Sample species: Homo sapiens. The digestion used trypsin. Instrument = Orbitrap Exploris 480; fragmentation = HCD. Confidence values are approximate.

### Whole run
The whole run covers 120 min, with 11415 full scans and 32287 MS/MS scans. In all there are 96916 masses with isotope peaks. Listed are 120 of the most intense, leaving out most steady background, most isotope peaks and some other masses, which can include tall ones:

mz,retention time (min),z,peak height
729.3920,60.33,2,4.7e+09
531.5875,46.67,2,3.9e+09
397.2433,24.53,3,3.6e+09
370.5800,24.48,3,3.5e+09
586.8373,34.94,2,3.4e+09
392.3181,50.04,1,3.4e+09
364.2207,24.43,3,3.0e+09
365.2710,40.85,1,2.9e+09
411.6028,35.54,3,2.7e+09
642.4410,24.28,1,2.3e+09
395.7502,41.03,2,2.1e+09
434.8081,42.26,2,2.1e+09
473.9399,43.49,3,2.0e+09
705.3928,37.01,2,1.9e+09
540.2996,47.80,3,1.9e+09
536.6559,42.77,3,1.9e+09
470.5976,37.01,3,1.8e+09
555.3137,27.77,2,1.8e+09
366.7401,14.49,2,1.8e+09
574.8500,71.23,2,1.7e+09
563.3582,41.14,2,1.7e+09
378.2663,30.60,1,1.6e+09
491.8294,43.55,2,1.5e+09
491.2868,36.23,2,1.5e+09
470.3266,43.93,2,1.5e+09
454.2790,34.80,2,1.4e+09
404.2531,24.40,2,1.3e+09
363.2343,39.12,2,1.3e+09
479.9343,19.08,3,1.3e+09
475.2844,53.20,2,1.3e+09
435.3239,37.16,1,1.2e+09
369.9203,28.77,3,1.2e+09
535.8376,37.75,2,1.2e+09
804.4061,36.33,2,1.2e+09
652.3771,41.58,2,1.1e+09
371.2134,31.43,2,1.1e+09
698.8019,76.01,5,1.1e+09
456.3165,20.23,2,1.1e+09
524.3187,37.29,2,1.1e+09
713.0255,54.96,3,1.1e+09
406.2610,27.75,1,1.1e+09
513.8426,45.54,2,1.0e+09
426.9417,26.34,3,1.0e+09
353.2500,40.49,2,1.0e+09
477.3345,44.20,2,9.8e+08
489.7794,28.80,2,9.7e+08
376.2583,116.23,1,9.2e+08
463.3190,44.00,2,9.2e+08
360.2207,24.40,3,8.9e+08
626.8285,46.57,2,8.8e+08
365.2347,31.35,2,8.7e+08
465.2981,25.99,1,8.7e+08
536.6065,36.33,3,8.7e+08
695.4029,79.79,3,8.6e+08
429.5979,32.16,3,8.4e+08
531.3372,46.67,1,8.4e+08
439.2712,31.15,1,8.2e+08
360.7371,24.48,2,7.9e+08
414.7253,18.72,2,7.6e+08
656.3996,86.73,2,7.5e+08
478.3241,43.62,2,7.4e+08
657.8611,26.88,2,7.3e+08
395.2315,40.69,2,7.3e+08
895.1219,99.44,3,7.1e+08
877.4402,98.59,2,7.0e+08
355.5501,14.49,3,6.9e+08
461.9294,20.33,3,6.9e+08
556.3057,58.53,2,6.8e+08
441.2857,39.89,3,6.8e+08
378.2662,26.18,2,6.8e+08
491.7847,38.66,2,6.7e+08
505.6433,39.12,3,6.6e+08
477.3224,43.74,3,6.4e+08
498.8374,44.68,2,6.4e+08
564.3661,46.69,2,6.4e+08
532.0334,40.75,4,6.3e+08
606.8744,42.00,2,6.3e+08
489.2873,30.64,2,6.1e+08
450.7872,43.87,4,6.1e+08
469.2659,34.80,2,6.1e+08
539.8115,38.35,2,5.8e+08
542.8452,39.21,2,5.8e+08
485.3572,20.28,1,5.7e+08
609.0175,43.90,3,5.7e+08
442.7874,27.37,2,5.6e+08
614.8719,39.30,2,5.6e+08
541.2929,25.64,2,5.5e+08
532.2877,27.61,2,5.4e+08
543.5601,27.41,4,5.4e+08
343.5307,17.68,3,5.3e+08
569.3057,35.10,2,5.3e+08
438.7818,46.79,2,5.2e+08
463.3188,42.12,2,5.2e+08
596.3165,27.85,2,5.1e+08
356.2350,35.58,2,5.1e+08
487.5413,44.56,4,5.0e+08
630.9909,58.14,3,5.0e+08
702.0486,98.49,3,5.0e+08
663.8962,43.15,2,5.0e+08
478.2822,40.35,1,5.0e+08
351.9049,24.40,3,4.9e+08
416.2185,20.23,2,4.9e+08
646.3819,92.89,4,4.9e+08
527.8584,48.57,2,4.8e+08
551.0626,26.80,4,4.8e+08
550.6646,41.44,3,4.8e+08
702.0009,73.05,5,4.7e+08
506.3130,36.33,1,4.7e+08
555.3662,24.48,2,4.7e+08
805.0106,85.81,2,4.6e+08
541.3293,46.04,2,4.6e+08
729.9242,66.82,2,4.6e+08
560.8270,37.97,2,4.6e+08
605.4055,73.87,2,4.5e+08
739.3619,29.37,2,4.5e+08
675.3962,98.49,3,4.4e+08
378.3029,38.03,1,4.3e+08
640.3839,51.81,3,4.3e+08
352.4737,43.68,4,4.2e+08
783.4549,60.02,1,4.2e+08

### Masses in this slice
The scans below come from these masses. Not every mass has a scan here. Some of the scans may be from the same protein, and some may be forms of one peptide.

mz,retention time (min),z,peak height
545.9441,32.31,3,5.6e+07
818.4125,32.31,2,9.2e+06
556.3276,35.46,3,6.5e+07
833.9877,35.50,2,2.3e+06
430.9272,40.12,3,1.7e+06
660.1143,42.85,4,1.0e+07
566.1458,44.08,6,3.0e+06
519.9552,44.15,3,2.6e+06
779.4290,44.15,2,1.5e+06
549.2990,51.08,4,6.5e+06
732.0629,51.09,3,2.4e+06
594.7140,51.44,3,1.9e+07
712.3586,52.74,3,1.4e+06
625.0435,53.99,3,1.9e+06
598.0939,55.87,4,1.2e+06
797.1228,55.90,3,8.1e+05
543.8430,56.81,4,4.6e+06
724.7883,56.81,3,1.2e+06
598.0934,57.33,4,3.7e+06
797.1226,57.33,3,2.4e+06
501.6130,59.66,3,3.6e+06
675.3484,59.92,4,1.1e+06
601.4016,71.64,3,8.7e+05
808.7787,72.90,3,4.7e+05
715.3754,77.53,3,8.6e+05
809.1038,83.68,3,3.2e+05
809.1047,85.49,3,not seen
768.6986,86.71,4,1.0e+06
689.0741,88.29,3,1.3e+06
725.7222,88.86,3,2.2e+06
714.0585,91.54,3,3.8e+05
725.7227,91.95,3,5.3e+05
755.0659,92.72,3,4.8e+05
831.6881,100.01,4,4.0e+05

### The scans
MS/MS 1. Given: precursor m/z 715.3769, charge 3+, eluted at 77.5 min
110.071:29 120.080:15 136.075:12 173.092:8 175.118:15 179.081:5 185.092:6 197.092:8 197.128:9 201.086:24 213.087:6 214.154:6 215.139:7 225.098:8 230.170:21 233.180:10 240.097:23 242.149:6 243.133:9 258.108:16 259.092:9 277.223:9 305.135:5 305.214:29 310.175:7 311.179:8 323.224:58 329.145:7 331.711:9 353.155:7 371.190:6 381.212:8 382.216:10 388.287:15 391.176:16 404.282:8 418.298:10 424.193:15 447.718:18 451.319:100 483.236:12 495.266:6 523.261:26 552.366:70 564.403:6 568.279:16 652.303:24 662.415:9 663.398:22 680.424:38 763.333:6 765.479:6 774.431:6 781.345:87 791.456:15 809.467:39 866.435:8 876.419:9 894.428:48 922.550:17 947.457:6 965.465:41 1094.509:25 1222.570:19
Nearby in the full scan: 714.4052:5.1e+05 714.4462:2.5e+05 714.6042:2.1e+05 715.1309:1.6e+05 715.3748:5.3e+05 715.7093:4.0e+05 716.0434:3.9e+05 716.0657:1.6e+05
Ranked matches:
  HSQAVEELAEQLEQTK[TMTpro] (almost certain)
Protein: Myosin-9 (MYH9, P35579)
Matched peaks:
m/z 451.319: y1 +K[TMTpro]
m/z 552.366: y2 +T
m/z 680.424: y3 +Q
m/z 809.467: y4 +E
m/z 922.550: y5 +L
m/z 225.098: b2 +HS
m/z 353.155: b3 +Q
m/z 424.193: b4 +A
m/z 523.261: b5 +V
m/z 652.303: b6 +E
m/z 781.345: b7 +E
m/z 391.176: b7++
m/z 894.428: b8 +L
m/z 447.718: b8++
m/z 965.465: b9 +A
m/z 483.236: b9++
m/z 1094.509: b10 +E
m/z 1222.570: b11 +Q
m/z 662.415: y3-H2O
m/z 663.398: y3-NH3
m/z 331.711: y3-H2O++
m/z 791.456: y4-H2O
m/z 763.333: b7-H2O
m/z 876.419: b8-H2O
m/z 947.457: b9-H2O
m/z 495.266: a5
m/z 866.435: a8
m/z 173.092: internal AE-CO
m/z 201.086: internal AE
m/z 214.154: internal QL-CO
m/z 215.139: internal EL-CO
m/z 240.097: internal EQ-H2O
m/z 242.149: internal QL
m/z 243.133: internal EL
m/z 258.108: internal EQ
m/z 259.092: internal EE
m/z 329.145: internal AEQ
m/z 371.190: internal EQL
m/z 110.071: imm H
m/z 305.214: cleaved tag

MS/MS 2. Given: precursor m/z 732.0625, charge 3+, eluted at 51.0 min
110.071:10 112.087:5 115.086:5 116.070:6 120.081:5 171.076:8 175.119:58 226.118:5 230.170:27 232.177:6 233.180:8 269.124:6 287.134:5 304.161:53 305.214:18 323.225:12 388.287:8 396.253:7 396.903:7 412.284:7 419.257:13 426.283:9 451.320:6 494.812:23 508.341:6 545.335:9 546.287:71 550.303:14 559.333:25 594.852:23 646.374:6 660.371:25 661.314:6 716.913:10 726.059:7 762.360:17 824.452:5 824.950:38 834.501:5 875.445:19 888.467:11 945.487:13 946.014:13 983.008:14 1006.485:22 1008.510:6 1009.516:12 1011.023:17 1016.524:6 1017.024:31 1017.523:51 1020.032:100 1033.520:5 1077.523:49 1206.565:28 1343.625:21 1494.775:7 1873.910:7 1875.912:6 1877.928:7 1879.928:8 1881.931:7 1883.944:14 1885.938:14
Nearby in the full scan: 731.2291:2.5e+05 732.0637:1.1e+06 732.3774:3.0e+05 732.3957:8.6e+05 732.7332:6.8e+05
Ranked matches:
  [TMTpro]-NK[TMTpro]HEAMITDLEER (almost certain)
Protein: Myosin-9 (MYH9, P35579)
Matched peaks:
m/z 175.119: y1 +R
m/z 304.161: y2 +E
m/z 546.287: y4 +LE
m/z 661.314: y5 +D
m/z 762.360: y6 +T
m/z 875.445: y7 +I
m/z 1006.485: y8 +M
m/z 1077.523: y9 +A
m/z 1206.565: y10 +E
m/z 1343.625: y11 +H
m/z 888.467: y12++ +K[TMTpro]
m/z 419.257: b1 +[TMTpro]-N
m/z 426.283: b2++ +K[TMTpro]
m/z 494.812: b3++ +H
m/z 559.333: b4++ +E
m/z 594.852: b5++ +A
m/z 660.371: b6++ +M
m/z 716.913: b7++ +I
m/z 824.950: b9++ +TD
m/z 946.014: b11++ +LE
m/z 287.134: y2-NH3
m/z 726.059: p-H2O+++
m/z 110.071: imm H
m/z 112.087: imm R-NH3
m/z 305.214: cleaved tag

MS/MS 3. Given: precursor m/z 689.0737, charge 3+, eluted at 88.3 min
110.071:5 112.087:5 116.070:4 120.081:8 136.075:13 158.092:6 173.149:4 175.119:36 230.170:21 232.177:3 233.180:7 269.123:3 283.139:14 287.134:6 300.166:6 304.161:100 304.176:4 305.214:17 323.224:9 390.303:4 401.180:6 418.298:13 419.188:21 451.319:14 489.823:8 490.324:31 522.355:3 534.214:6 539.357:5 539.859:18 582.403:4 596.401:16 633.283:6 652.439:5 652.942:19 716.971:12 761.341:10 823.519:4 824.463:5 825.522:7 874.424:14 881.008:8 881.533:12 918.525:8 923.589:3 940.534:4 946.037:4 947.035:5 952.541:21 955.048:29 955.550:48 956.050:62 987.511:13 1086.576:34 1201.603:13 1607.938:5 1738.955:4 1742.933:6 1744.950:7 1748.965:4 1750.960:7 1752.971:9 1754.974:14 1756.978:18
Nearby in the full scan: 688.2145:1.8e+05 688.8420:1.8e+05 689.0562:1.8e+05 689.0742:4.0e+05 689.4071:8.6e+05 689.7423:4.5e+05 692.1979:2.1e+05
Ranked matches: no confident match

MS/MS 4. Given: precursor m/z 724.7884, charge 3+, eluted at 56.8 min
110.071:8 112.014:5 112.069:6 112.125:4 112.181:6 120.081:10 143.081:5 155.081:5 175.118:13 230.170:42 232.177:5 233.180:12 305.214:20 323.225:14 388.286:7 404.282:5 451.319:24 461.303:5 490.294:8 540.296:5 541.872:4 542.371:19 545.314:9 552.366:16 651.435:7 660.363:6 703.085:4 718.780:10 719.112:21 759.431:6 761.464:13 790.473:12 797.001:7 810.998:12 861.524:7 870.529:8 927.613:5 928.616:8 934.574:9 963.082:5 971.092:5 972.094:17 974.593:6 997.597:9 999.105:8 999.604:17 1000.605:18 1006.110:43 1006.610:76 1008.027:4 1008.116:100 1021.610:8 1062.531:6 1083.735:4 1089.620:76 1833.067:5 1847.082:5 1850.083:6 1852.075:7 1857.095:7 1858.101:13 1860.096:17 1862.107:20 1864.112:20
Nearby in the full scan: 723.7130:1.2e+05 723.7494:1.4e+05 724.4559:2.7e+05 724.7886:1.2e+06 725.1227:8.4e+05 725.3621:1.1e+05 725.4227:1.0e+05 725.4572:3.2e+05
Ranked matches:
  [TMTpro]-VRTELADK[TMTpro]VTK[TMTpro] (almost certain)
Protein: Myosin-9 (MYH9, P35579)
Matched peaks:
m/z 451.319: y1 +K[TMTpro]
m/z 552.366: y2 +T
m/z 651.435: y3 +V
m/z 1083.735: y4 +K[TMTpro]
m/z 542.371: y4++
m/z 404.282: b1 +[TMTpro]-V
m/z 790.473: b4 +RTE
m/z 974.593: b6 +LA
m/z 1089.620: b7 +D
m/z 545.314: b7++
m/z 761.464: b8++ +K[TMTpro]
m/z 810.998: b9++ +V
m/z 861.524: b10++ +T
m/z 718.780: p-H2O+++
m/z 719.112: p-NH3+++
m/z 305.214: cleaved tag

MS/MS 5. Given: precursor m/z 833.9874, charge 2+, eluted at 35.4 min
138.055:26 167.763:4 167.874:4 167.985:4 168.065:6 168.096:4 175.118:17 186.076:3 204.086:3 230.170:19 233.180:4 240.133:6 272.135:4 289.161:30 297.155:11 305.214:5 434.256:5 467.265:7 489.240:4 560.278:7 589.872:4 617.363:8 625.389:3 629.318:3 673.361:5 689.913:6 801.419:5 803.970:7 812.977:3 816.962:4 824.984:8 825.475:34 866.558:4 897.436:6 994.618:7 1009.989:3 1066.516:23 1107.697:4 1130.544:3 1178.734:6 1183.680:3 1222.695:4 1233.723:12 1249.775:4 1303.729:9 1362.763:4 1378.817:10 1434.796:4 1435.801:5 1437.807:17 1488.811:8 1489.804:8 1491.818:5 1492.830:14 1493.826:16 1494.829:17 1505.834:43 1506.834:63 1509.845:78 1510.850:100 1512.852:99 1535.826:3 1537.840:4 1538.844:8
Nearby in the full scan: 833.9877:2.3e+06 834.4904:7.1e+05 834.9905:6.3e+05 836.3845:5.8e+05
Ranked matches:
  [TMTpro]-EK[TMTpro]QLAAENR (almost certain)
Protein: Myosin-9 (MYH9, P35579)
Matched peaks:
m/z 175.118: y1 +R
m/z 289.161: y2 +N
m/z 489.240: y4 +AE
m/z 560.278: y5 +A
m/z 673.361: y6 +L
m/z 801.419: y7 +Q
m/z 1233.723: y8 +K[TMTpro]
m/z 617.363: y8++
m/z 434.256: b1 +[TMTpro]-E
m/z 866.558: b2 +K[TMTpro]
m/z 994.618: b3 +Q
m/z 1107.697: b4 +L
m/z 1178.734: b5 +A
m/z 589.872: b5++
m/z 1249.775: b6 +A
m/z 625.389: b6++
m/z 1378.817: b7 +E
m/z 689.913: b7++
m/z 272.135: y2-NH3
m/z 824.984: p-H2O++
m/z 825.475: p-NH3++
m/z 305.214: cleaved tag

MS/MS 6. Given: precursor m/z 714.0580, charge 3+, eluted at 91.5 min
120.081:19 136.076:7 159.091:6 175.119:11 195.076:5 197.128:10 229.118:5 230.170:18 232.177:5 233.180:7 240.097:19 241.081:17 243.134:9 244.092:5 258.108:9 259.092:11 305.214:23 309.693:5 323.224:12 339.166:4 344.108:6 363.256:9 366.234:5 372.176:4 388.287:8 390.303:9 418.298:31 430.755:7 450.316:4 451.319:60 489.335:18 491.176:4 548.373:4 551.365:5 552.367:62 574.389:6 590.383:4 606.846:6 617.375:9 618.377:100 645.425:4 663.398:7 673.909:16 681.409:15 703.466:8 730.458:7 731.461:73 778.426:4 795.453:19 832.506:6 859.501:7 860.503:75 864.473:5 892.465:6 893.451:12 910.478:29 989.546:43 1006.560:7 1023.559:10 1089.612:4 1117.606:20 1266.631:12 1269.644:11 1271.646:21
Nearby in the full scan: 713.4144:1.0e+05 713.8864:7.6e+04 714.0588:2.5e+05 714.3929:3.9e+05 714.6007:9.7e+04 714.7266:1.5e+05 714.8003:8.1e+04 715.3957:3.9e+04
Ranked matches:
  [TMTpro]-IAQ[Deamidated]LEEQLDNETK[TMTpro] (almost certain)
Protein: Myosin-9 (MYH9, P35579)
Matched peaks:
m/z 451.319: y1 +K[TMTpro]
m/z 552.367: y2 +T
m/z 681.409: y3 +E
m/z 795.453: y4 +N
m/z 910.478: y5 +D
m/z 1023.559: y6 +L
m/z 418.298: b1 +[TMTpro]-I
m/z 489.335: b2 +A
m/z 618.377: b3 +Q[Deamidated]
m/z 731.461: b4 +L
m/z 860.503: b5 +E
m/z 989.546: b6 +E
m/z 1117.606: b7 +Q
m/z 663.398: y3-H2O
m/z 778.426: y4-NH3
m/z 892.465: y5-H2O
m/z 893.451: y5-NH3
m/z 390.303: a1
m/z 590.383: a3
m/z 703.466: a4
m/z 832.506: a5
m/z 1089.612: a7
m/z 229.118: internal LD
m/z 240.097: internal EQ-H2O
m/z 241.081: internal EE-H2O
m/z 243.134: internal Q[Deamidated]L
m/z 244.092: internal NE
m/z 258.108: internal EQ
m/z 259.092: internal EE
m/z 372.176: internal Q[Deamidated]LE
m/z 305.214: cleaved tag

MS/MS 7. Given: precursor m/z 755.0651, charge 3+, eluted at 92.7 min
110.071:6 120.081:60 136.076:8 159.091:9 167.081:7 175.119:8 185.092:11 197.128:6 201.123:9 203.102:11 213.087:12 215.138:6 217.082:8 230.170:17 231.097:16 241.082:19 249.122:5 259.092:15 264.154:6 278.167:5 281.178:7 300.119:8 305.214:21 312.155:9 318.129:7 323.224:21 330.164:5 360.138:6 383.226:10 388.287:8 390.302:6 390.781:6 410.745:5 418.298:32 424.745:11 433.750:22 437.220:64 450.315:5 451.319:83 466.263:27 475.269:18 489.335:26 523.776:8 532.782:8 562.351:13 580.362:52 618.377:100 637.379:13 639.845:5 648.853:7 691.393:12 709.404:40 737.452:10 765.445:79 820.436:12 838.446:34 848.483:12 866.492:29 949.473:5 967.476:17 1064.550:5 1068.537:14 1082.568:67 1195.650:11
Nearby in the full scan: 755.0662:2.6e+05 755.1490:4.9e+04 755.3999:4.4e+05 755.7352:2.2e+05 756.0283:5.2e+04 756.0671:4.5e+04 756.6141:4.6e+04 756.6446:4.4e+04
Ranked matches:
  [TMTpro]-IAEFTTN[Deamidated]LTEEEEK[TMTpro] (almost certain)
Protein: Myosin-9 (MYH9, P35579)
Matched peaks:
m/z 451.319: y1 +K[TMTpro]
m/z 580.362: y2 +E
m/z 709.404: y3 +E
m/z 838.446: y4 +E
m/z 1068.537: y6 +TE
m/z 418.298: b1 +[TMTpro]-I
m/z 489.335: b2 +A
m/z 618.377: b3 +E
m/z 765.445: b4 +F
m/z 866.492: b5 +T
m/z 1082.568: b7 +TN[Deamidated]
m/z 1195.650: b8 +L
m/z 562.351: y2-H2O
m/z 691.393: y3-H2O
m/z 820.436: y4-H2O
m/z 949.473: y5-H2O
m/z 848.483: b5-H2O
m/z 1064.550: b7-H2O
m/z 390.302: a1
m/z 737.452: a4
m/z 185.092: internal TT-H2O
m/z 197.128: internal LT-H2O
m/z 203.102: internal TT
m/z 213.087: internal TE-H2O
m/z 215.138: internal LT
m/z 217.082: internal TN[Deamidated]
m/z 231.097: internal TE
m/z 241.082: internal EE-H2O
m/z 249.122: internal FT
m/z 259.092: internal EE
m/z 300.119: internal TTN[Deamidated]-H2O
m/z 312.155: internal TN[Deamidated]L-H2O
m/z 318.129: internal TTN[Deamidated]
m/z 330.164: internal TN[Deamidated]L
m/z 360.138: internal TEE
m/z 120.081: imm F
m/z 305.214: cleaved tag

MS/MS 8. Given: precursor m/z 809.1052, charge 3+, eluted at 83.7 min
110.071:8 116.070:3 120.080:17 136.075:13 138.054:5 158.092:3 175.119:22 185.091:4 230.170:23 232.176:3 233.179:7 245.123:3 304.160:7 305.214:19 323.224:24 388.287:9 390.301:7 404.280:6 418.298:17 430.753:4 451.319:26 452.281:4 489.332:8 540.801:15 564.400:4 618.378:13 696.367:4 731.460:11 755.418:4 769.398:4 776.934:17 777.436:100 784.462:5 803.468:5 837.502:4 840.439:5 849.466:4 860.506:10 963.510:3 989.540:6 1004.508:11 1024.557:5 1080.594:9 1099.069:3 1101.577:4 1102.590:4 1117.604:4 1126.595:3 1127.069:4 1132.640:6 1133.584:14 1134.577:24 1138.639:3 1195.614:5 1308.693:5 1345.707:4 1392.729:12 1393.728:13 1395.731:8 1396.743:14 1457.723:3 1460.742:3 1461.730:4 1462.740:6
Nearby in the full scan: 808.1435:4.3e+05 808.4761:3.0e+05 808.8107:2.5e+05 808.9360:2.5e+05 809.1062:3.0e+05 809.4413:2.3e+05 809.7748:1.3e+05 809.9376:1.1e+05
Relative to scan 6, the neutral mass is about 285.14 Da heavier. The peaks in common include that scan's b1, b2, b3, b4, b5, b6 and b7. Shifted by that mass: that scan's y2 to 837.502 (y4 here), y4 to 1080.594 (y6 here), y5 to 1195.614 (y7 here), y6 to 1308.693 (y8 here).
Ranked matches:
  [TMTpro]-IAQ[Deamidated]LEEQLDNETK[TMTpro]ER (almost certain)
Protein: Myosin-9 (MYH9, P35579)
Matched peaks:
m/z 175.119: y1 +R
m/z 304.160: y2 +E
m/z 837.502: y4 +TK[TMTpro]
m/z 1080.594: y6 +NE
m/z 540.801: y6++
m/z 1195.614: y7 +D
m/z 1308.693: y8 +L
m/z 1004.508: y14++
m/z 418.298: b1 +[TMTpro]-I
m/z 489.332: b2 +A
m/z 618.378: b3 +Q[Deamidated]
m/z 731.460: b4 +L
m/z 860.506: b5 +E
m/z 989.540: b6 +E
m/z 1117.604: b7 +Q
m/z 1345.707: b9 +LD
m/z 158.092: y1-NH3
m/z 390.301: a1
m/z 777.436: internal NETK[TMTpro]
m/z 305.214: cleaved tag

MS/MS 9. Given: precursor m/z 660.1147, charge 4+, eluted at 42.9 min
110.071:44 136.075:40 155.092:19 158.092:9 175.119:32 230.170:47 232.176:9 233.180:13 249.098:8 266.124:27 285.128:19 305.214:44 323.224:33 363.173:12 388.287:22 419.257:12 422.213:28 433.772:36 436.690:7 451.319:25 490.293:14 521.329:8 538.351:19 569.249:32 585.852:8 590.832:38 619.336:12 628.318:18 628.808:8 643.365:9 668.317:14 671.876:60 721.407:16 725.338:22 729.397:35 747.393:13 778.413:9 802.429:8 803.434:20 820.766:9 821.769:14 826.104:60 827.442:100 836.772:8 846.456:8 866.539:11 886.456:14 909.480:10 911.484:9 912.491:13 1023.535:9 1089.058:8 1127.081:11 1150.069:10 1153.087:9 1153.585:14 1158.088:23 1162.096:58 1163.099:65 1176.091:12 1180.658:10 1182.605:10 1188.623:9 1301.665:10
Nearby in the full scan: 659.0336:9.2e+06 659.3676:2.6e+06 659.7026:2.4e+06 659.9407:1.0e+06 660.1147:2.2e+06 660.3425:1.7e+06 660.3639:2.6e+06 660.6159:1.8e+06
Ranked matches:
  [TMTpro]-NAEQYK[TMTpro]DQADK[TMTpro]ASTR (almost certain)
Protein: Myosin-9 (MYH9, P35579)
Matched peaks:
m/z 175.119: y1 +R
m/z 866.539: y5
m/z 433.772: y5++
m/z 1180.658: y8 +QAD
m/z 590.832: y8++
m/z 419.257: b1 +[TMTpro]-N
m/z 490.293: b2 +A
m/z 619.336: b3 +E
m/z 747.393: b4 +Q
m/z 671.876: b6++ +YK[TMTpro]
m/z 729.397: b7++ +D
m/z 886.456: b10++ +QAD
m/z 158.092: y1-NH3
m/z 136.075: imm Y
m/z 305.214: cleaved tag

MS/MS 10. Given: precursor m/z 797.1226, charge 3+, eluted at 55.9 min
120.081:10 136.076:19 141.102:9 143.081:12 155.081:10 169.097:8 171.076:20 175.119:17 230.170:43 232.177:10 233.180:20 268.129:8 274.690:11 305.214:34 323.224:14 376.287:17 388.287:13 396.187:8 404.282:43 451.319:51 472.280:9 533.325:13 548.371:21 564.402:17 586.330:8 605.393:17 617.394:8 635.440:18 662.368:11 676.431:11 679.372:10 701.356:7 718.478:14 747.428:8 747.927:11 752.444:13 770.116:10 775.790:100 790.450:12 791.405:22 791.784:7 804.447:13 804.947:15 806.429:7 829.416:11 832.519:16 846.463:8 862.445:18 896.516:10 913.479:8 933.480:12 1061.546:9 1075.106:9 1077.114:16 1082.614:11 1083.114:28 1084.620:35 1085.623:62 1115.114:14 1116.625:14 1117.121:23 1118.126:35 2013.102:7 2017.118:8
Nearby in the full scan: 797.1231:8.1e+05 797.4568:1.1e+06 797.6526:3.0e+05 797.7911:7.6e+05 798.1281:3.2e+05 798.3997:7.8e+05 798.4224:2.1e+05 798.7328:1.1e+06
Ranked matches:
  [TMTpro]-VEEEAAQK[TMTpro]NM[Oxidation]ALK[TMTpro] (almost certain)
Protein: Myosin-9 (MYH9, P35579)
Matched peaks:
m/z 451.319: y1 +K[TMTpro]
m/z 564.402: y2 +L
m/z 635.440: y3 +A
m/z 896.516: y5 +NM[Oxidation]
m/z 404.282: b1 +[TMTpro]-V
m/z 533.325: b2 +E
m/z 662.368: b3 +E
m/z 791.405: b4 +E
m/z 862.445: b5 +A
m/z 933.480: b6 +A
m/z 1061.546: b7 +Q
m/z 747.428: b8++ +K[TMTpro]
m/z 804.447: b9++ +N
m/z 913.479: b11++ +M[Oxidation]A
m/z 718.478: y4-CH4SO
m/z 832.519: y5-CH4SO
m/z 376.287: a1
m/z 775.790: p-CH4SO+++
m/z 305.214: cleaved tag
m/z 747.927: b8++ 13C
m/z 804.947: b9++ 13C

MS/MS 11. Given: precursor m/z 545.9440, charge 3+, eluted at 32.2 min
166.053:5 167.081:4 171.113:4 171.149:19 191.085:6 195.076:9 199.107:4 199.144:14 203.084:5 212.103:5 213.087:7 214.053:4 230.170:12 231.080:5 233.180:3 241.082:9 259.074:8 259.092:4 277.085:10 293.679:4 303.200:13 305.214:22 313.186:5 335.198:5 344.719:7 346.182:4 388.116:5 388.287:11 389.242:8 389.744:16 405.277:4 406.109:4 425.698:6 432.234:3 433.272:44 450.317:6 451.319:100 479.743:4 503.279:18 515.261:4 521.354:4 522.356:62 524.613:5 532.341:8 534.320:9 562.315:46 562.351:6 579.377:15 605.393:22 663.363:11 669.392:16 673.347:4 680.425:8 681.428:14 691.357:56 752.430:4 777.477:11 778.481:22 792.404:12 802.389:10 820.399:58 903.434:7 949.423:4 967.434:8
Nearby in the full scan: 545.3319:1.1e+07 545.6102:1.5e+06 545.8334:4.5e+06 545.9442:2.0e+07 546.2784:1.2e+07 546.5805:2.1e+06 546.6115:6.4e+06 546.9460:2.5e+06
Ranked matches:
  [TMTpro]-QEEEM[Oxidation]M[Oxidation]AK[TMTpro] (almost certain)
Protein: Myosin-9 (MYH9, P35579)
Matched peaks:
m/z 451.319: y1 +K[TMTpro]
m/z 522.356: y2 +A
m/z 669.392: y3 +M[Oxidation]
m/z 335.198: y3++
m/z 433.272: b1 +[TMTpro]-Q
m/z 562.315: b2 +E
m/z 691.357: b3 +E
m/z 820.399: b4 +E
m/z 967.434: b5 +M[Oxidation]
m/z 605.393: y3-CH4SO
m/z 303.200: y3-CH4SO++
m/z 752.430: y4-CH4SO
m/z 673.347: b3-H2O
m/z 802.389: b4-H2O
m/z 903.434: b5-CH4SO
m/z 949.423: b5-H2O
m/z 405.277: a1
m/z 534.320: a2
m/z 663.363: a3
m/z 792.404: a4
m/z 524.613: p-CH4SO+++
m/z 241.082: internal EE-H2O
m/z 259.074: internal EM[Oxidation]-H2O
m/z 259.092: internal EE
m/z 277.085: internal EM[Oxidation]
m/z 305.214: cleaved tag

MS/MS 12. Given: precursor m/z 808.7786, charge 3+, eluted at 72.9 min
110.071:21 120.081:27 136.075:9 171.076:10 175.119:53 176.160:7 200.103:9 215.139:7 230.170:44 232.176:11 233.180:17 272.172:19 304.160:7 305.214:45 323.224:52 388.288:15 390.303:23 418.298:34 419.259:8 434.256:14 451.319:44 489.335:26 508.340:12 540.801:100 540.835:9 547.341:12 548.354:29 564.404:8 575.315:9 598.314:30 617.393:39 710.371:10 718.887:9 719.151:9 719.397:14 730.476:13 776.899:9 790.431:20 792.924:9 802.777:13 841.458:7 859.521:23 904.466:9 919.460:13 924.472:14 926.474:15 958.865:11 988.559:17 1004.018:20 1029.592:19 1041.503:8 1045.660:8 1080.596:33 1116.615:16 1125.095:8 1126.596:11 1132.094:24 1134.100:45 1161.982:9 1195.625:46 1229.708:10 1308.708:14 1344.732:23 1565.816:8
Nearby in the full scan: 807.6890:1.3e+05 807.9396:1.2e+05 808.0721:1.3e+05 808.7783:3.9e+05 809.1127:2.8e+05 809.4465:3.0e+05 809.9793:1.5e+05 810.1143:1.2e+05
Relative to scan 8, this peptide measures about 0.98 Da lighter. Recurring here: that scan's b1, b2, y1, y2, y6, y6++, y7 and y8. Moved by the same mass: that scan's b3 to 617.393, b4 to 730.476, b5 to 859.521, b6 to 988.559, b7 to 1116.615.
Ranked matches:
  [TMTpro]-IAQLEEQLDNETK[TMTpro]ER (almost certain)
Protein: Myosin-9 (MYH9, P35579)
Matched peaks:
m/z 175.119: y1 +R
m/z 304.160: y2 +E
m/z 419.259: y4++ +TK[TMTpro]
m/z 1080.596: y6 +NE
m/z 540.801: y6++
m/z 1195.625: y7 +D
m/z 598.314: y7++
m/z 1308.708: y8 +L
m/z 718.887: y9++ +Q
m/z 1565.816: y10 +E
m/z 904.466: y12++ +LE
m/z 1004.018: y14++ +AQ
m/z 418.298: b1 +[TMTpro]-I
m/z 489.335: b2 +A
m/z 617.393: b3 +Q
m/z 730.476: b4 +L
m/z 859.521: b5 +E
m/z 988.559: b6 +E
m/z 1116.615: b7 +Q
m/z 1229.708: b8 +L
m/z 1344.732: b9 +D
m/z 710.371: y9-NH3++
m/z 390.303: a1
m/z 802.777: p-H2O+++
m/z 200.103: internal AQ
m/z 305.214: cleaved tag

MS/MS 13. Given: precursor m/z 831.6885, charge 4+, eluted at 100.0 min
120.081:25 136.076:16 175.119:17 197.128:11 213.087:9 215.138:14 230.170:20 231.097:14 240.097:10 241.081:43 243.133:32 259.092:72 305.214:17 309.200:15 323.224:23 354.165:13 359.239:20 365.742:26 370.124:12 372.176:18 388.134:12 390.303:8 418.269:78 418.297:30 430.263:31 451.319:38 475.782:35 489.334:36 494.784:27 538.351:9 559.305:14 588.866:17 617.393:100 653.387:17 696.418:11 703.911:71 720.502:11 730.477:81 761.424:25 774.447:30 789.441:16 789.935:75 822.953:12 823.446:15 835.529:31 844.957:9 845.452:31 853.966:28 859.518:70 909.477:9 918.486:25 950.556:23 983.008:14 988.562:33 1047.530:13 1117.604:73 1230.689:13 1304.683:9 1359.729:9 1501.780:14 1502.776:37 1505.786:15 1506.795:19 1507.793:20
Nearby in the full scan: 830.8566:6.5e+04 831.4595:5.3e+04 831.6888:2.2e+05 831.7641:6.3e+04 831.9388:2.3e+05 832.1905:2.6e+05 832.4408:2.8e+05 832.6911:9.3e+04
Ranked matches:
  [TMTpro]-IAQLEEELEEEQGN[Deamidated]TELIN[Deamidated]DRLK[TMTpro] (highly likely)
Protein: Myosin-9 (MYH9, P35579)
Matched peaks:
m/z 451.319: y1 +K[TMTpro]
m/z 720.502: y3 +RL
m/z 835.529: y4 +D
m/z 418.269: y4++
m/z 950.556: y5 +N[Deamidated]
m/z 475.782: y5++
m/z 588.866: y7++ +LI
m/z 653.387: y8++ +E
m/z 703.911: y9++ +T
m/z 761.424: y10++ +N[Deamidated]
m/z 789.935: y11++ +G
m/z 853.966: y12++ +Q
m/z 918.486: y13++ +E
m/z 983.008: y14++ +E
m/z 1047.530: y15++ +E
m/z 418.297: b1 +[TMTpro]-I
m/z 489.334: b2 +A
m/z 617.393: b3 +Q
m/z 730.477: b4 +L
m/z 859.518: b5 +E
m/z 988.562: b6 +E
m/z 1117.604: b7 +E
m/z 1230.689: b8 +L
m/z 1359.729: b9 +E
m/z 844.957: y12-H2O++
m/z 845.452: y12-NH3++
m/z 909.477: y13-H2O++
m/z 390.303: a1
m/z 213.087: internal TE-H2O
m/z 215.138: internal LE-CO
m/z 231.097: internal TE
m/z 241.081: internal EE-H2O
m/z 243.133: internal LE
m/z 259.092: internal EE
m/z 354.165: internal LEE-H2O
m/z 370.124: internal EEE-H2O
m/z 372.176: internal LEE
m/z 388.134: internal EEE
m/z 305.214: cleaved tag

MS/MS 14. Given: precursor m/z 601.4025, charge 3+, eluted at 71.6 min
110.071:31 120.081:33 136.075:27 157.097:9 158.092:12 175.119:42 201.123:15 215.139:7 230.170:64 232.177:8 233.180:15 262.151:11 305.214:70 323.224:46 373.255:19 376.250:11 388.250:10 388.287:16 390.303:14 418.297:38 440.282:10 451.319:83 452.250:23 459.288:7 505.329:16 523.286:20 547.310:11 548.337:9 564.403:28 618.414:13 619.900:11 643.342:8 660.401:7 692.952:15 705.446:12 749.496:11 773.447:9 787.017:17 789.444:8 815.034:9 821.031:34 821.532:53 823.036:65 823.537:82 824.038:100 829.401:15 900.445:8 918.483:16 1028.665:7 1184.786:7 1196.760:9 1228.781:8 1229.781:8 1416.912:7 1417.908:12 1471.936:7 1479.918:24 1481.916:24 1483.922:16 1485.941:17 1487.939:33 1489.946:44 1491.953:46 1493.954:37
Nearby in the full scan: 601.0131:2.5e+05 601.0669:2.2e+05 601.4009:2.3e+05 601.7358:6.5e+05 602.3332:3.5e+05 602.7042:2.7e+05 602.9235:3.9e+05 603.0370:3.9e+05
Ranked matches:
  [TMTpro]-LSLSTK[TMTpro]LK[TMTpro] (almost certain)
Protein: Myosin-9 (MYH9, P35579)
Matched peaks:
m/z 451.319: y1 +K[TMTpro]
m/z 564.403: y2 +L
m/z 1184.786: y5 +STK[TMTpro]
m/z 692.952: y7++ +SL
m/z 418.297: b1 +[TMTpro]-L
m/z 505.329: b2 +S
m/z 618.414: b3 +L
m/z 705.446: b4 +S
m/z 619.900: b6++ +TK[TMTpro]
m/z 390.303: a1
m/z 305.214: cleaved tag

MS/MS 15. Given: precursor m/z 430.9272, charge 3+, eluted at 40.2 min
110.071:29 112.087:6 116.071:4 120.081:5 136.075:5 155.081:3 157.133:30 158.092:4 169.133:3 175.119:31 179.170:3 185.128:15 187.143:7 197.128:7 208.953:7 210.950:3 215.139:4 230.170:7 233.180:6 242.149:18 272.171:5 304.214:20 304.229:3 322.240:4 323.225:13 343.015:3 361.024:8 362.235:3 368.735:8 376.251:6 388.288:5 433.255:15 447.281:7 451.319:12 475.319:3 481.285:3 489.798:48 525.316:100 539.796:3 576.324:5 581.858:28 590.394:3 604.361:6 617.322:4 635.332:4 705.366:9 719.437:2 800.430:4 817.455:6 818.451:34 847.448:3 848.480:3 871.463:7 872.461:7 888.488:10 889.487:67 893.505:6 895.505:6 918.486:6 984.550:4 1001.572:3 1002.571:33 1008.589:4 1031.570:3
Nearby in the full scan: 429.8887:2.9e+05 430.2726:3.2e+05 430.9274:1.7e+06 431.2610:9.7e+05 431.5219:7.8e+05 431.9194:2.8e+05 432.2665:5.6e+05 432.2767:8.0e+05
Ranked matches:
  GALALEEK[TMTpro]R (almost certain)
Protein: Myosin-9 (MYH9, P35579)
Matched peaks:
m/z 175.119: y1 +R
m/z 304.214: y2++ +K[TMTpro]
m/z 368.735: y3++ +E
m/z 433.255: y4++ +E
m/z 489.798: y5++ +L
m/z 525.316: y6++ +A
m/z 581.858: y7++ +L
m/z 242.149: b3 +GAL
m/z 158.092: y1-NH3
m/z 590.394: y2-NH3
m/z 719.437: y3-NH3
m/z 848.480: y4-NH3
m/z 481.285: y5-NH3++
m/z 112.087: imm R-NH3

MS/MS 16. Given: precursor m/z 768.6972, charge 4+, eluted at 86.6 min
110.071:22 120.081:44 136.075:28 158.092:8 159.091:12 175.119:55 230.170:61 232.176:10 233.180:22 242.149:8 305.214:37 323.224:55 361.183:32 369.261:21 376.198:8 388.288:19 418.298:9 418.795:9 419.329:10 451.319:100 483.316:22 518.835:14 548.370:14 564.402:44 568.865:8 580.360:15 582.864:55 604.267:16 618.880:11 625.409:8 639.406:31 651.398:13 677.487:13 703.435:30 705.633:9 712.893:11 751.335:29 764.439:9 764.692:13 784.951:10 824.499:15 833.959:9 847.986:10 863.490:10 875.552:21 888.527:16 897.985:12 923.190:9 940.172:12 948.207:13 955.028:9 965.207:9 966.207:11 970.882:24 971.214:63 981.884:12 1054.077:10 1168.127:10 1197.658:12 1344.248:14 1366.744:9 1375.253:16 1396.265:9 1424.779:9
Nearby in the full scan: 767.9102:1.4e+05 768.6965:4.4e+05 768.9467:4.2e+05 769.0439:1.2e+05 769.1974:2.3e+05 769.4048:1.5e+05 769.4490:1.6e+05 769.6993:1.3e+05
Ranked matches:
  [TMTpro]-K[TMTpro]VEAQLQELQVK[TMTpro]FNE[Methyl]GER (less likely)
Protein: Myosin-9 (MYH9, P35579), if the peptide is right
Matched peaks:
m/z 175.119: y1 +R
m/z 361.183: y3 +GE
m/z 1197.658: y7
m/z 1424.779: y9 +QV
m/z 712.893: y9++
m/z 833.959: y11++ +EL
m/z 897.985: y12++ +Q
m/z 1054.077: y15++ +AQL
m/z 1168.127: y17++ +VE
m/z 369.261: b1++ +[TMTpro]-K[TMTpro]
m/z 418.795: b2++ +V
m/z 483.316: b3++ +E
m/z 518.835: b4++ +A
m/z 582.864: b5++ +Q
m/z 639.406: b6++ +L
m/z 703.435: b7++ +Q
m/z 824.499: b9++ +EL
m/z 888.527: b10++ +Q
m/z 158.092: y1-NH3
m/z 764.439: p-NH3++++
m/z 120.081: imm F
m/z 305.214: cleaved tag
m/z 764.692: p-NH3++++ 13C

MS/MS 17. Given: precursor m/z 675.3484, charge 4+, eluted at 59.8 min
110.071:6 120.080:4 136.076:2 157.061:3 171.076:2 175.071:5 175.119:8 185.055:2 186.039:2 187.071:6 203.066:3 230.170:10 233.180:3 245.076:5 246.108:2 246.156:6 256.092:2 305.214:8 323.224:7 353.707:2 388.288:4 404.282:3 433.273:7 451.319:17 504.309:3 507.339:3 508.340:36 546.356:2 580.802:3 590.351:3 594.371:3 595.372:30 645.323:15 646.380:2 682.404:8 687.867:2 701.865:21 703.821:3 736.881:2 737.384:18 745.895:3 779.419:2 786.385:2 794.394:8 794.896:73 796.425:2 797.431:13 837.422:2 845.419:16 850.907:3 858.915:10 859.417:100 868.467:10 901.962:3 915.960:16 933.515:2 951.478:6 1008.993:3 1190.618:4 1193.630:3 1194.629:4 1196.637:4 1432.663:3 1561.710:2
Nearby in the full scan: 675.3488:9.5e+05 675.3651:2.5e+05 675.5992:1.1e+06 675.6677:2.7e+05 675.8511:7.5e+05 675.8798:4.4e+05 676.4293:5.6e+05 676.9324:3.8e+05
Ranked matches:
  [TMTpro]-QAQQERDELADEIAN[Deamidated]SSGK[TMTpro] (almost certain)
Protein: Myosin-9 (MYH9, P35579)
Matched peaks:
m/z 451.319: y1 +K[TMTpro]
m/z 508.340: y2 +G
m/z 595.372: y3 +S
m/z 682.404: y4 +S
m/z 797.431: y5 +N[Deamidated]
m/z 868.467: y6 +A
m/z 433.273: b1 +[TMTpro]-Q
m/z 504.309: b2 +A
m/z 580.802: b7++
m/z 645.323: b8++ +E
m/z 701.865: b9++ +L
m/z 737.384: b10++ +A
m/z 794.896: b11++ +D
m/z 859.417: b12++ +E
m/z 915.960: b13++ +I
m/z 951.478: b14++ +A
m/z 1008.993: b15++ +N[Deamidated]
m/z 779.419: y5-H2O
m/z 786.385: b11-NH3++
m/z 850.907: b12-NH3++
m/z 157.061: internal SS-H2O
m/z 175.071: internal SS
m/z 185.055: internal N[Deamidated]S-H2O
m/z 187.071: internal AD
m/z 203.066: internal N[Deamidated]S
m/z 245.076: internal DE
m/z 305.214: cleaved tag

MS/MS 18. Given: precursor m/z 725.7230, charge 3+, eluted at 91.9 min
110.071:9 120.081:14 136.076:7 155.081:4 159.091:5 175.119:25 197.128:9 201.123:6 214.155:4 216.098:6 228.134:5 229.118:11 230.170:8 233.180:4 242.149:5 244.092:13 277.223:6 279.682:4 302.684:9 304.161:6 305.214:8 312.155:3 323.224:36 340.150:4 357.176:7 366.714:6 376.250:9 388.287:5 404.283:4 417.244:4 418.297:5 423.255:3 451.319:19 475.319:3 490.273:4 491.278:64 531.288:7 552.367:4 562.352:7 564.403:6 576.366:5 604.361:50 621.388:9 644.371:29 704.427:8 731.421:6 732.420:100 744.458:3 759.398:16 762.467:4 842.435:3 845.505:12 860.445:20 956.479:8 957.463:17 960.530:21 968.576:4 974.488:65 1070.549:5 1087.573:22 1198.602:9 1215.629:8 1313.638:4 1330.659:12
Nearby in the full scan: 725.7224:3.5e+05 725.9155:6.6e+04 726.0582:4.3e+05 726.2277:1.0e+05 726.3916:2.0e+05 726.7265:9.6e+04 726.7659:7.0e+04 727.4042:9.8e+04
Ranked matches:
  [TMTpro]-AN[Deamidated]LQIDQINTDLNLER (almost certain)
Protein: Myosin-9 (MYH9, P35579)
Matched peaks:
m/z 175.119: y1 +R
m/z 304.161: y2 +E
m/z 417.244: y3 +L
m/z 531.288: y4 +N
m/z 644.371: y5 +L
m/z 759.398: y6 +D
m/z 860.445: y7 +T
m/z 974.488: y8 +N
m/z 1087.573: y9 +I
m/z 1215.629: y10 +Q
m/z 1330.659: y11 +D
m/z 376.250: b1 +[TMTpro]-A
m/z 491.278: b2 +N[Deamidated]
m/z 604.361: b3 +L
m/z 732.420: b4 +Q
m/z 845.505: b5 +I
m/z 960.530: b6 +D
m/z 842.435: y7-H2O
m/z 956.479: y8-H2O
m/z 957.463: y8-NH3
m/z 1070.549: y9-NH3
m/z 1198.602: y10-NH3
m/z 1313.638: y11-NH3
m/z 576.366: a3
m/z 704.427: a4
m/z 201.123: internal N[Deamidated]L-CO
m/z 214.155: internal LQ-CO
m/z 216.098: internal NT
m/z 228.134: internal IN
m/z 229.118: internal N[Deamidated]L
m/z 242.149: internal LQ
m/z 244.092: internal DQ
m/z 357.176: internal N[Deamidated]LQ
m/z 305.214: cleaved tag

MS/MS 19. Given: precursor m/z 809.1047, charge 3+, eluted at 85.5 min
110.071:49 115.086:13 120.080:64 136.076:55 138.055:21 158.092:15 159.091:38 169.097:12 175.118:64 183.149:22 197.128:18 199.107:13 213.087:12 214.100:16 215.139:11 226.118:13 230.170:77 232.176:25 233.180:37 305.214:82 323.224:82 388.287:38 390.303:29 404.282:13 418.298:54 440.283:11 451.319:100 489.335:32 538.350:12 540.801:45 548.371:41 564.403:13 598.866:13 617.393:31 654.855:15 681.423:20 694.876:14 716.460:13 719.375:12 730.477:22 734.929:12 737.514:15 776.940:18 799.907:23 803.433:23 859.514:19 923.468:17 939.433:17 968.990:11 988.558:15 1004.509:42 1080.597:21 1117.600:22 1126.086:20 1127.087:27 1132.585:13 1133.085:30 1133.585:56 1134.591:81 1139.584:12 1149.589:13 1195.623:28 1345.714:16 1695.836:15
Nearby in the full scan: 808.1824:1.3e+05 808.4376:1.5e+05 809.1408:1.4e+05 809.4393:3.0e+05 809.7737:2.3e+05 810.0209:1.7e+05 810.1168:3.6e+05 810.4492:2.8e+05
The same precursor as scan 8, but 2 min later. A modification may sit on another residue here, which would move the fragments between the two sites. Recurring here: scan 8's b2, b7, b9, y1, y6, y6++, y7 and y14++.
Ranked matches:
  [TMTpro]-IAQLEEQ[Deamidated]LDNETK[TMTpro]ER (almost certain)
Protein: Myosin-9 (MYH9, P35579)
Matched peaks:
m/z 175.118: y1 +R
m/z 1080.597: y6
m/z 540.801: y6++
m/z 1195.623: y7 +D
m/z 654.855: y8++ +L
m/z 719.375: y9++ +Q[Deamidated]
m/z 1695.836: y11 +EE
m/z 968.990: y13++ +QL
m/z 1004.509: y14++ +A
m/z 418.298: b1 +[TMTpro]-I
m/z 489.335: b2 +A
m/z 617.393: b3 +Q
m/z 730.477: b4 +L
m/z 859.514: b5 +E
m/z 988.558: b6 +E
m/z 1117.600: b7 +Q[Deamidated]
m/z 1345.714: b9 +LD
m/z 158.092: y1-NH3
m/z 390.303: a1
m/z 803.433: p-NH3+++
m/z 305.214: cleaved tag

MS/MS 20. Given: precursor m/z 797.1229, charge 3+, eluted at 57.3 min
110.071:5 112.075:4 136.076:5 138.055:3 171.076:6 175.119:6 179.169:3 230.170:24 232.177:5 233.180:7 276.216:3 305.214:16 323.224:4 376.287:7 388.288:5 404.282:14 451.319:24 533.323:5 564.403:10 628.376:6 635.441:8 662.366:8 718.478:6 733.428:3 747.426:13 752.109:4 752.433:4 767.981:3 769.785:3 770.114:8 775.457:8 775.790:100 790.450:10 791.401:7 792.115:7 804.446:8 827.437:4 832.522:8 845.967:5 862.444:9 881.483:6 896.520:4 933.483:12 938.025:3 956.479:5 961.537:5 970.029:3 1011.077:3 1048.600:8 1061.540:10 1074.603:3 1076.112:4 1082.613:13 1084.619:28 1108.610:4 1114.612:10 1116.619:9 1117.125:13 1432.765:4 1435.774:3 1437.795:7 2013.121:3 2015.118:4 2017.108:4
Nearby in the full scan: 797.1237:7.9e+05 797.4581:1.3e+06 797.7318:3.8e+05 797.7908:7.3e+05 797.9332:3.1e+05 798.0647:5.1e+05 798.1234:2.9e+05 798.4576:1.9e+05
The same precursor as scan 10. Shared peaks include that scan's b6, b7, b8++, b9++, y1, y2, y3 and y5.
Ranked matches:
  [TMTpro]-VEEEAAQK[TMTpro]NM[Oxidation]ALK[TMTpro] (almost certain)
Protein: Myosin-9 (MYH9, P35579)
Matched peaks:
m/z 451.319: y1 +K[TMTpro]
m/z 564.403: y2 +L
m/z 635.441: y3 +A
m/z 896.520: y5 +NM[Oxidation]
m/z 404.282: b1 +[TMTpro]-V
m/z 533.323: b2 +E
m/z 662.366: b3 +E
m/z 862.444: b5 +EA
m/z 933.483: b6 +A
m/z 1061.540: b7 +Q
m/z 747.426: b8++ +K[TMTpro]
m/z 804.446: b9++ +N
m/z 970.029: b12++ +M[Oxidation]AL
m/z 718.478: y4-CH4SO
m/z 832.522: y5-CH4SO
m/z 376.287: a1
m/z 775.790: p-CH4SO+++
m/z 305.214: cleaved tag

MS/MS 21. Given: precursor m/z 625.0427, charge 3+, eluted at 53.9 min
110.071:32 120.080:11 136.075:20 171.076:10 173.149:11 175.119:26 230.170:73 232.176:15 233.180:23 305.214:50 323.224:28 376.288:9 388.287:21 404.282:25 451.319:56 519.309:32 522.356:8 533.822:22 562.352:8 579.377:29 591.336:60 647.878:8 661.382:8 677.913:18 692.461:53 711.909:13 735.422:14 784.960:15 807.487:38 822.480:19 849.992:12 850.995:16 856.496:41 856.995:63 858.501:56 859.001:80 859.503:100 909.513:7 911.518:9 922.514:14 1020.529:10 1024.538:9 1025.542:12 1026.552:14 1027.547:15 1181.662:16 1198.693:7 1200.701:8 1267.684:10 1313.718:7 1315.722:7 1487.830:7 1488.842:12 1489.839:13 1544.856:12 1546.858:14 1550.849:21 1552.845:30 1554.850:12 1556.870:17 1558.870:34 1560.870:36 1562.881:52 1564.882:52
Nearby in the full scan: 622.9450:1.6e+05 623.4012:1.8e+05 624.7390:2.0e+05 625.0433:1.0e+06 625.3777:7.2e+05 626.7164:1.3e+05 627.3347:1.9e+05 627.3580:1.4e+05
Ranked matches:
  [TMTpro]-VN[Deamidated]K[TMTpro]DDIQK[TMTpro] (almost certain)
Protein: Myosin-9 (MYH9, P35579) (or a close relative)
Matched peaks:
m/z 451.319: y1 +K[TMTpro]
m/z 579.377: y2 +Q
m/z 692.461: y3 +I
m/z 807.487: y4 +D
m/z 922.514: y5 +D
m/z 677.913: y6++ +K[TMTpro]
m/z 735.422: y7++ +N[Deamidated]
m/z 404.282: b1 +[TMTpro]-V
m/z 519.309: b2 +N[Deamidated]
m/z 533.822: b4++ +K[TMTpro]D
m/z 1181.662: b5 +D
m/z 591.336: b5++
m/z 647.878: b6++ +I
m/z 711.909: b7++ +Q
m/z 562.352: y2-NH3
m/z 376.288: a1
m/z 305.214: cleaved tag

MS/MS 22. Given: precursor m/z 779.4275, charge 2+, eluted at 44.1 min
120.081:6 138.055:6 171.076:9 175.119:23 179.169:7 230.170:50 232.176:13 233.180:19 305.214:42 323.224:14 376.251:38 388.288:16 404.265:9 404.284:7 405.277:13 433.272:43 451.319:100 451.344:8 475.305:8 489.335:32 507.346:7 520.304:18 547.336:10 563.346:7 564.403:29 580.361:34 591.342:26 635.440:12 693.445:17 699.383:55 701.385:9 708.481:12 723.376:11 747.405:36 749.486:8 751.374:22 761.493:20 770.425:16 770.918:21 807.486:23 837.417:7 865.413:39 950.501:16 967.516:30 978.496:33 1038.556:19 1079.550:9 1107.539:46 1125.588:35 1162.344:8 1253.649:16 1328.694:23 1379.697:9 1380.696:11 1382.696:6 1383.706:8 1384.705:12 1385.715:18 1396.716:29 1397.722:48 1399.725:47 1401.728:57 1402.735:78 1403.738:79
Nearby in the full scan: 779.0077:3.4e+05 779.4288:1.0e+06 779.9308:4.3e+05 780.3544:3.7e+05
Ranked matches:
  [TMTpro]-QSAC[Carbamidomethyl]NLEK[TMTpro] (almost certain)
Protein: Myosin-9 (MYH9, P35579)
Matched peaks:
m/z 451.319: y1 +K[TMTpro]
m/z 580.361: y2 +E
m/z 693.445: y3 +L
m/z 807.486: y4 +N
m/z 967.516: y5 +C[Carbamidomethyl]
m/z 1038.556: y6 +A
m/z 1125.588: y7 +S
m/z 433.272: b1 +[TMTpro]-Q
m/z 520.304: b2 +S
m/z 591.342: b3 +A
m/z 751.374: b4 +C[Carbamidomethyl]
m/z 865.413: b5 +N
m/z 978.496: b6 +L
m/z 1107.539: b7 +E
m/z 405.277: a1
m/z 563.346: a3
m/z 723.376: a4
m/z 837.417: a5
m/z 950.501: a6
m/z 1079.550: a7
m/z 770.425: p-H2O++
m/z 770.918: p-NH3++
m/z 305.214: cleaved tag

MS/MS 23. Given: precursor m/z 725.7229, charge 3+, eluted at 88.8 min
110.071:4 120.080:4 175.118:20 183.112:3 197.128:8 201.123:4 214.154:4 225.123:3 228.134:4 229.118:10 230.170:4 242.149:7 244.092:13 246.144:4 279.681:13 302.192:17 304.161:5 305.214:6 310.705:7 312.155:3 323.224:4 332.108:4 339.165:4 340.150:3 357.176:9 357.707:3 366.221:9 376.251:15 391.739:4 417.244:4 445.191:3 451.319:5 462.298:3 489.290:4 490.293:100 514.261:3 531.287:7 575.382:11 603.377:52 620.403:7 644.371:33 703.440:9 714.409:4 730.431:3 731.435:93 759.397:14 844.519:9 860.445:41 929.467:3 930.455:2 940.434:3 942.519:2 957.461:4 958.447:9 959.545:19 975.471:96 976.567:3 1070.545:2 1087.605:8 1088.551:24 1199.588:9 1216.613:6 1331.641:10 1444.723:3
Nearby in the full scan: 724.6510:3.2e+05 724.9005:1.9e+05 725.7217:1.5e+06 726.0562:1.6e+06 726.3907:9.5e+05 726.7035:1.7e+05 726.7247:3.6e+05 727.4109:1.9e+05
The same precursor as scan 18, but 3 min earlier. A modification may sit on another residue here, which would move the fragments between the two sites. Recurring here: that scan's b1, y1, y2, y3, y4, y5, y6 and y7.
Ranked matches:
  [TMTpro]-ANLQIDQIN[Deamidated]TDLNLER (almost certain)
Protein: Myosin-9 (MYH9, P35579)
Matched peaks:
m/z 175.118: y1 +R
m/z 304.161: y2 +E
m/z 417.244: y3 +L
m/z 531.287: y4 +N
m/z 644.371: y5 +L
m/z 759.397: y6 +D
m/z 860.445: y7 +T
m/z 975.471: y8 +N[Deamidated]
m/z 1088.551: y9 +I
m/z 1216.613: y10 +Q
m/z 1331.641: y11 +D
m/z 1444.723: y12 +I
m/z 376.251: b1 +[TMTpro]-A
m/z 490.293: b2 +N
m/z 603.377: b3 +L
m/z 731.435: b4 +Q
m/z 844.519: b5 +I
m/z 959.545: b6 +D
m/z 1087.605: b7 +Q
m/z 514.261: y4-NH3
m/z 957.461: y8-H2O
m/z 958.447: y8-NH3
m/z 1070.545: y9-H2O
m/z 1199.588: y10-NH3
m/z 714.409: b4-NH3
m/z 942.519: b6-NH3
m/z 462.298: a2
m/z 575.382: a3
m/z 703.440: a4
m/z 201.123: internal ID-CO
m/z 214.154: internal LQ-CO
m/z 228.134: internal NL
m/z 229.118: internal ID
m/z 242.149: internal LQ
m/z 244.092: internal DQ
m/z 332.108: internal N[Deamidated]TD
m/z 357.176: internal QID
m/z 445.191: internal IN[Deamidated]TD
m/z 305.214: cleaved tag

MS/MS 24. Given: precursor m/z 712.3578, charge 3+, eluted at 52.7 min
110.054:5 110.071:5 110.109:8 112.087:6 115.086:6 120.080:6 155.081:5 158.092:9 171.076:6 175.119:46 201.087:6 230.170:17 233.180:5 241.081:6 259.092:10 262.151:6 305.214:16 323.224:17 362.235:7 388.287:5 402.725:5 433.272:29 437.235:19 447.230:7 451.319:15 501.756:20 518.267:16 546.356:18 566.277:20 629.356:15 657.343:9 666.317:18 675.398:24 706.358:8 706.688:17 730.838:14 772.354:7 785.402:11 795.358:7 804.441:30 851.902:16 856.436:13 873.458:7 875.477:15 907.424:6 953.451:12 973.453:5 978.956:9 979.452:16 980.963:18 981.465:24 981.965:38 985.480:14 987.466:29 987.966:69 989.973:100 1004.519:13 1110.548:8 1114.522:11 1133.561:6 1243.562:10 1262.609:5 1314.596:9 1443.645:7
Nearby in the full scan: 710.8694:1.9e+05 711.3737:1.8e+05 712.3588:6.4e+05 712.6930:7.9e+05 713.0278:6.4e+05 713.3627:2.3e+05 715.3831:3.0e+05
Ranked matches:
  [TMTpro]-QLEEAEEEAQRANASR (almost certain)
Protein: Myosin-9 (MYH9, P35579)
Matched peaks:
m/z 175.119: y1 +R
m/z 262.151: y2 +S
m/z 447.230: y4 +NA
m/z 518.267: y5 +A
m/z 873.458: y8 +AQR
m/z 437.235: y8++
m/z 501.756: y9++ +E
m/z 566.277: y10++ +E
m/z 666.317: y12++ +AE
m/z 730.838: y13++ +E
m/z 795.358: y14++ +E
m/z 851.902: y15++ +L
m/z 433.272: b1 +[TMTpro]-Q
m/z 546.356: b2 +L
m/z 675.398: b3 +E
m/z 804.441: b4 +E
m/z 875.477: b5 +A
m/z 1004.519: b6 +E
m/z 1133.561: b7 +E
m/z 1262.609: b8 +E
m/z 158.092: y1-NH3
m/z 657.343: y6-NH3
m/z 785.402: y7-NH3
m/z 856.436: y8-NH3
m/z 985.480: y9-NH3
m/z 1114.522: y10-NH3
m/z 1243.562: y11-NH3
m/z 1314.596: y12-NH3
m/z 1443.645: y13-NH3
m/z 706.358: p-H2O+++
m/z 706.688: p-NH3+++
m/z 201.087: internal EA
m/z 241.081: internal EE-H2O
m/z 259.092: internal EE
m/z 112.087: imm R-NH3
m/z 305.214: cleaved tag

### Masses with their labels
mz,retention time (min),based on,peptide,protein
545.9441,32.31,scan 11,[TMTpro]-QEEEM[Oxidation]M[Oxidation]AK[TMTpro],MYH9
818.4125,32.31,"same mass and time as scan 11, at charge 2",[TMTpro]-QEEEM[Oxidation]M[Oxidation]AK[TMTpro],MYH9
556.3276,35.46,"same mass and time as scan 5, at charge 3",[TMTpro]-EK[TMTpro]QLAAENR,MYH9
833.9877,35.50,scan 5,[TMTpro]-EK[TMTpro]QLAAENR,MYH9
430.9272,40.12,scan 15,GALALEEK[TMTpro]R,MYH9
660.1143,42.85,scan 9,[TMTpro]-NAEQYK[TMTpro]DQADK[TMTpro]ASTR,MYH9
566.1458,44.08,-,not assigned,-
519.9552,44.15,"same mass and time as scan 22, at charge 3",[TMTpro]-QSAC[Carbamidomethyl]NLEK[TMTpro],MYH9
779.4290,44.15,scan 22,[TMTpro]-QSAC[Carbamidomethyl]NLEK[TMTpro],MYH9
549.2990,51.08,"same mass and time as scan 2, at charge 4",[TMTpro]-NK[TMTpro]HEAMITDLEER,MYH9
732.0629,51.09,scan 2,[TMTpro]-NK[TMTpro]HEAMITDLEER,MYH9
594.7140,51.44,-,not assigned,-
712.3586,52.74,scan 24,[TMTpro]-QLEEAEEEAQRANASR,MYH9
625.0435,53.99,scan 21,[TMTpro]-VN[Deamidated]K[TMTpro]DDIQK[TMTpro],MYH9 (or a close relative)
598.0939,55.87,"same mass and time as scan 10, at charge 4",[TMTpro]-VEEEAAQK[TMTpro]NM[Oxidation]ALK[TMTpro],MYH9
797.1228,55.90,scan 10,[TMTpro]-VEEEAAQK[TMTpro]NM[Oxidation]ALK[TMTpro],MYH9
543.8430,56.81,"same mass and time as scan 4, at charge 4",[TMTpro]-VRTELADK[TMTpro]VTK[TMTpro],MYH9
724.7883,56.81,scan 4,[TMTpro]-VRTELADK[TMTpro]VTK[TMTpro],MYH9
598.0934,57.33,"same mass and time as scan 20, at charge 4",[TMTpro]-VEEEAAQK[TMTpro]NM[Oxidation]ALK[TMTpro],MYH9
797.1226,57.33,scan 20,[TMTpro]-VEEEAAQK[TMTpro]NM[Oxidation]ALK[TMTpro],MYH9
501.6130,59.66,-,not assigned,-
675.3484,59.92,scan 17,[TMTpro]-QAQQERDELADEIAN[Deamidated]SSGK[TMTpro],MYH9
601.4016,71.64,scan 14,[TMTpro]-LSLSTK[TMTpro]LK[TMTpro],MYH9
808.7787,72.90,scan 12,[TMTpro]-IAQLEEQLDNETK[TMTpro]ER,MYH9
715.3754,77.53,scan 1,HSQAVEELAEQLEQTK[TMTpro],MYH9
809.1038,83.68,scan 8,[TMTpro]-IAQ[Deamidated]LEEQLDNETK[TMTpro]ER,MYH9
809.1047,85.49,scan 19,[TMTpro]-IAQLEEQ[Deamidated]LDNETK[TMTpro]ER,MYH9
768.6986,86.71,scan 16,[TMTpro]-K[TMTpro]VEAQLQELQVK[TMTpro]FNE[Methyl]GER (only a guess),"MYH9, if the peptide is right"
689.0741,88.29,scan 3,not assigned,-
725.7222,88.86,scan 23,[TMTpro]-ANLQIDQIN[Deamidated]TDLNLER,MYH9
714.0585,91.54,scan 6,[TMTpro]-IAQ[Deamidated]LEEQLDNETK[TMTpro],MYH9
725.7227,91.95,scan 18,[TMTpro]-AN[Deamidated]LQIDQINTDLNLER,MYH9
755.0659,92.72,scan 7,[TMTpro]-IAEFTTN[Deamidated]LTEEEEK[TMTpro],MYH9
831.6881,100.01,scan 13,[TMTpro]-IAQLEEELEEEQGN[Deamidated]TELIN[Deamidated]DRLK[TMTpro],MYH9

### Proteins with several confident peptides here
- Scans 1, 2, 4, 5, 6, 7, 8, 9, 10, 11, 12, 13, 14, 15, 17, 18, 19, 20, 21, 22, 23 and 24: 18 peptides of Myosin-9 (MYH9, P35579). These scans cover residues 67-74, 843-850, 859-867, 1001-1014, 1023-1035, 1092-1104, 1194-1209, 1267-1277, 1325-1332, 1434-1441, 1698-1725, 1731-1753, 1755-1770, 1816-1830, 1857-1871 and 1878-1893 of its 1960 residues. 1 of the peptides could also come from a close relative. Scan 16 may belong here too.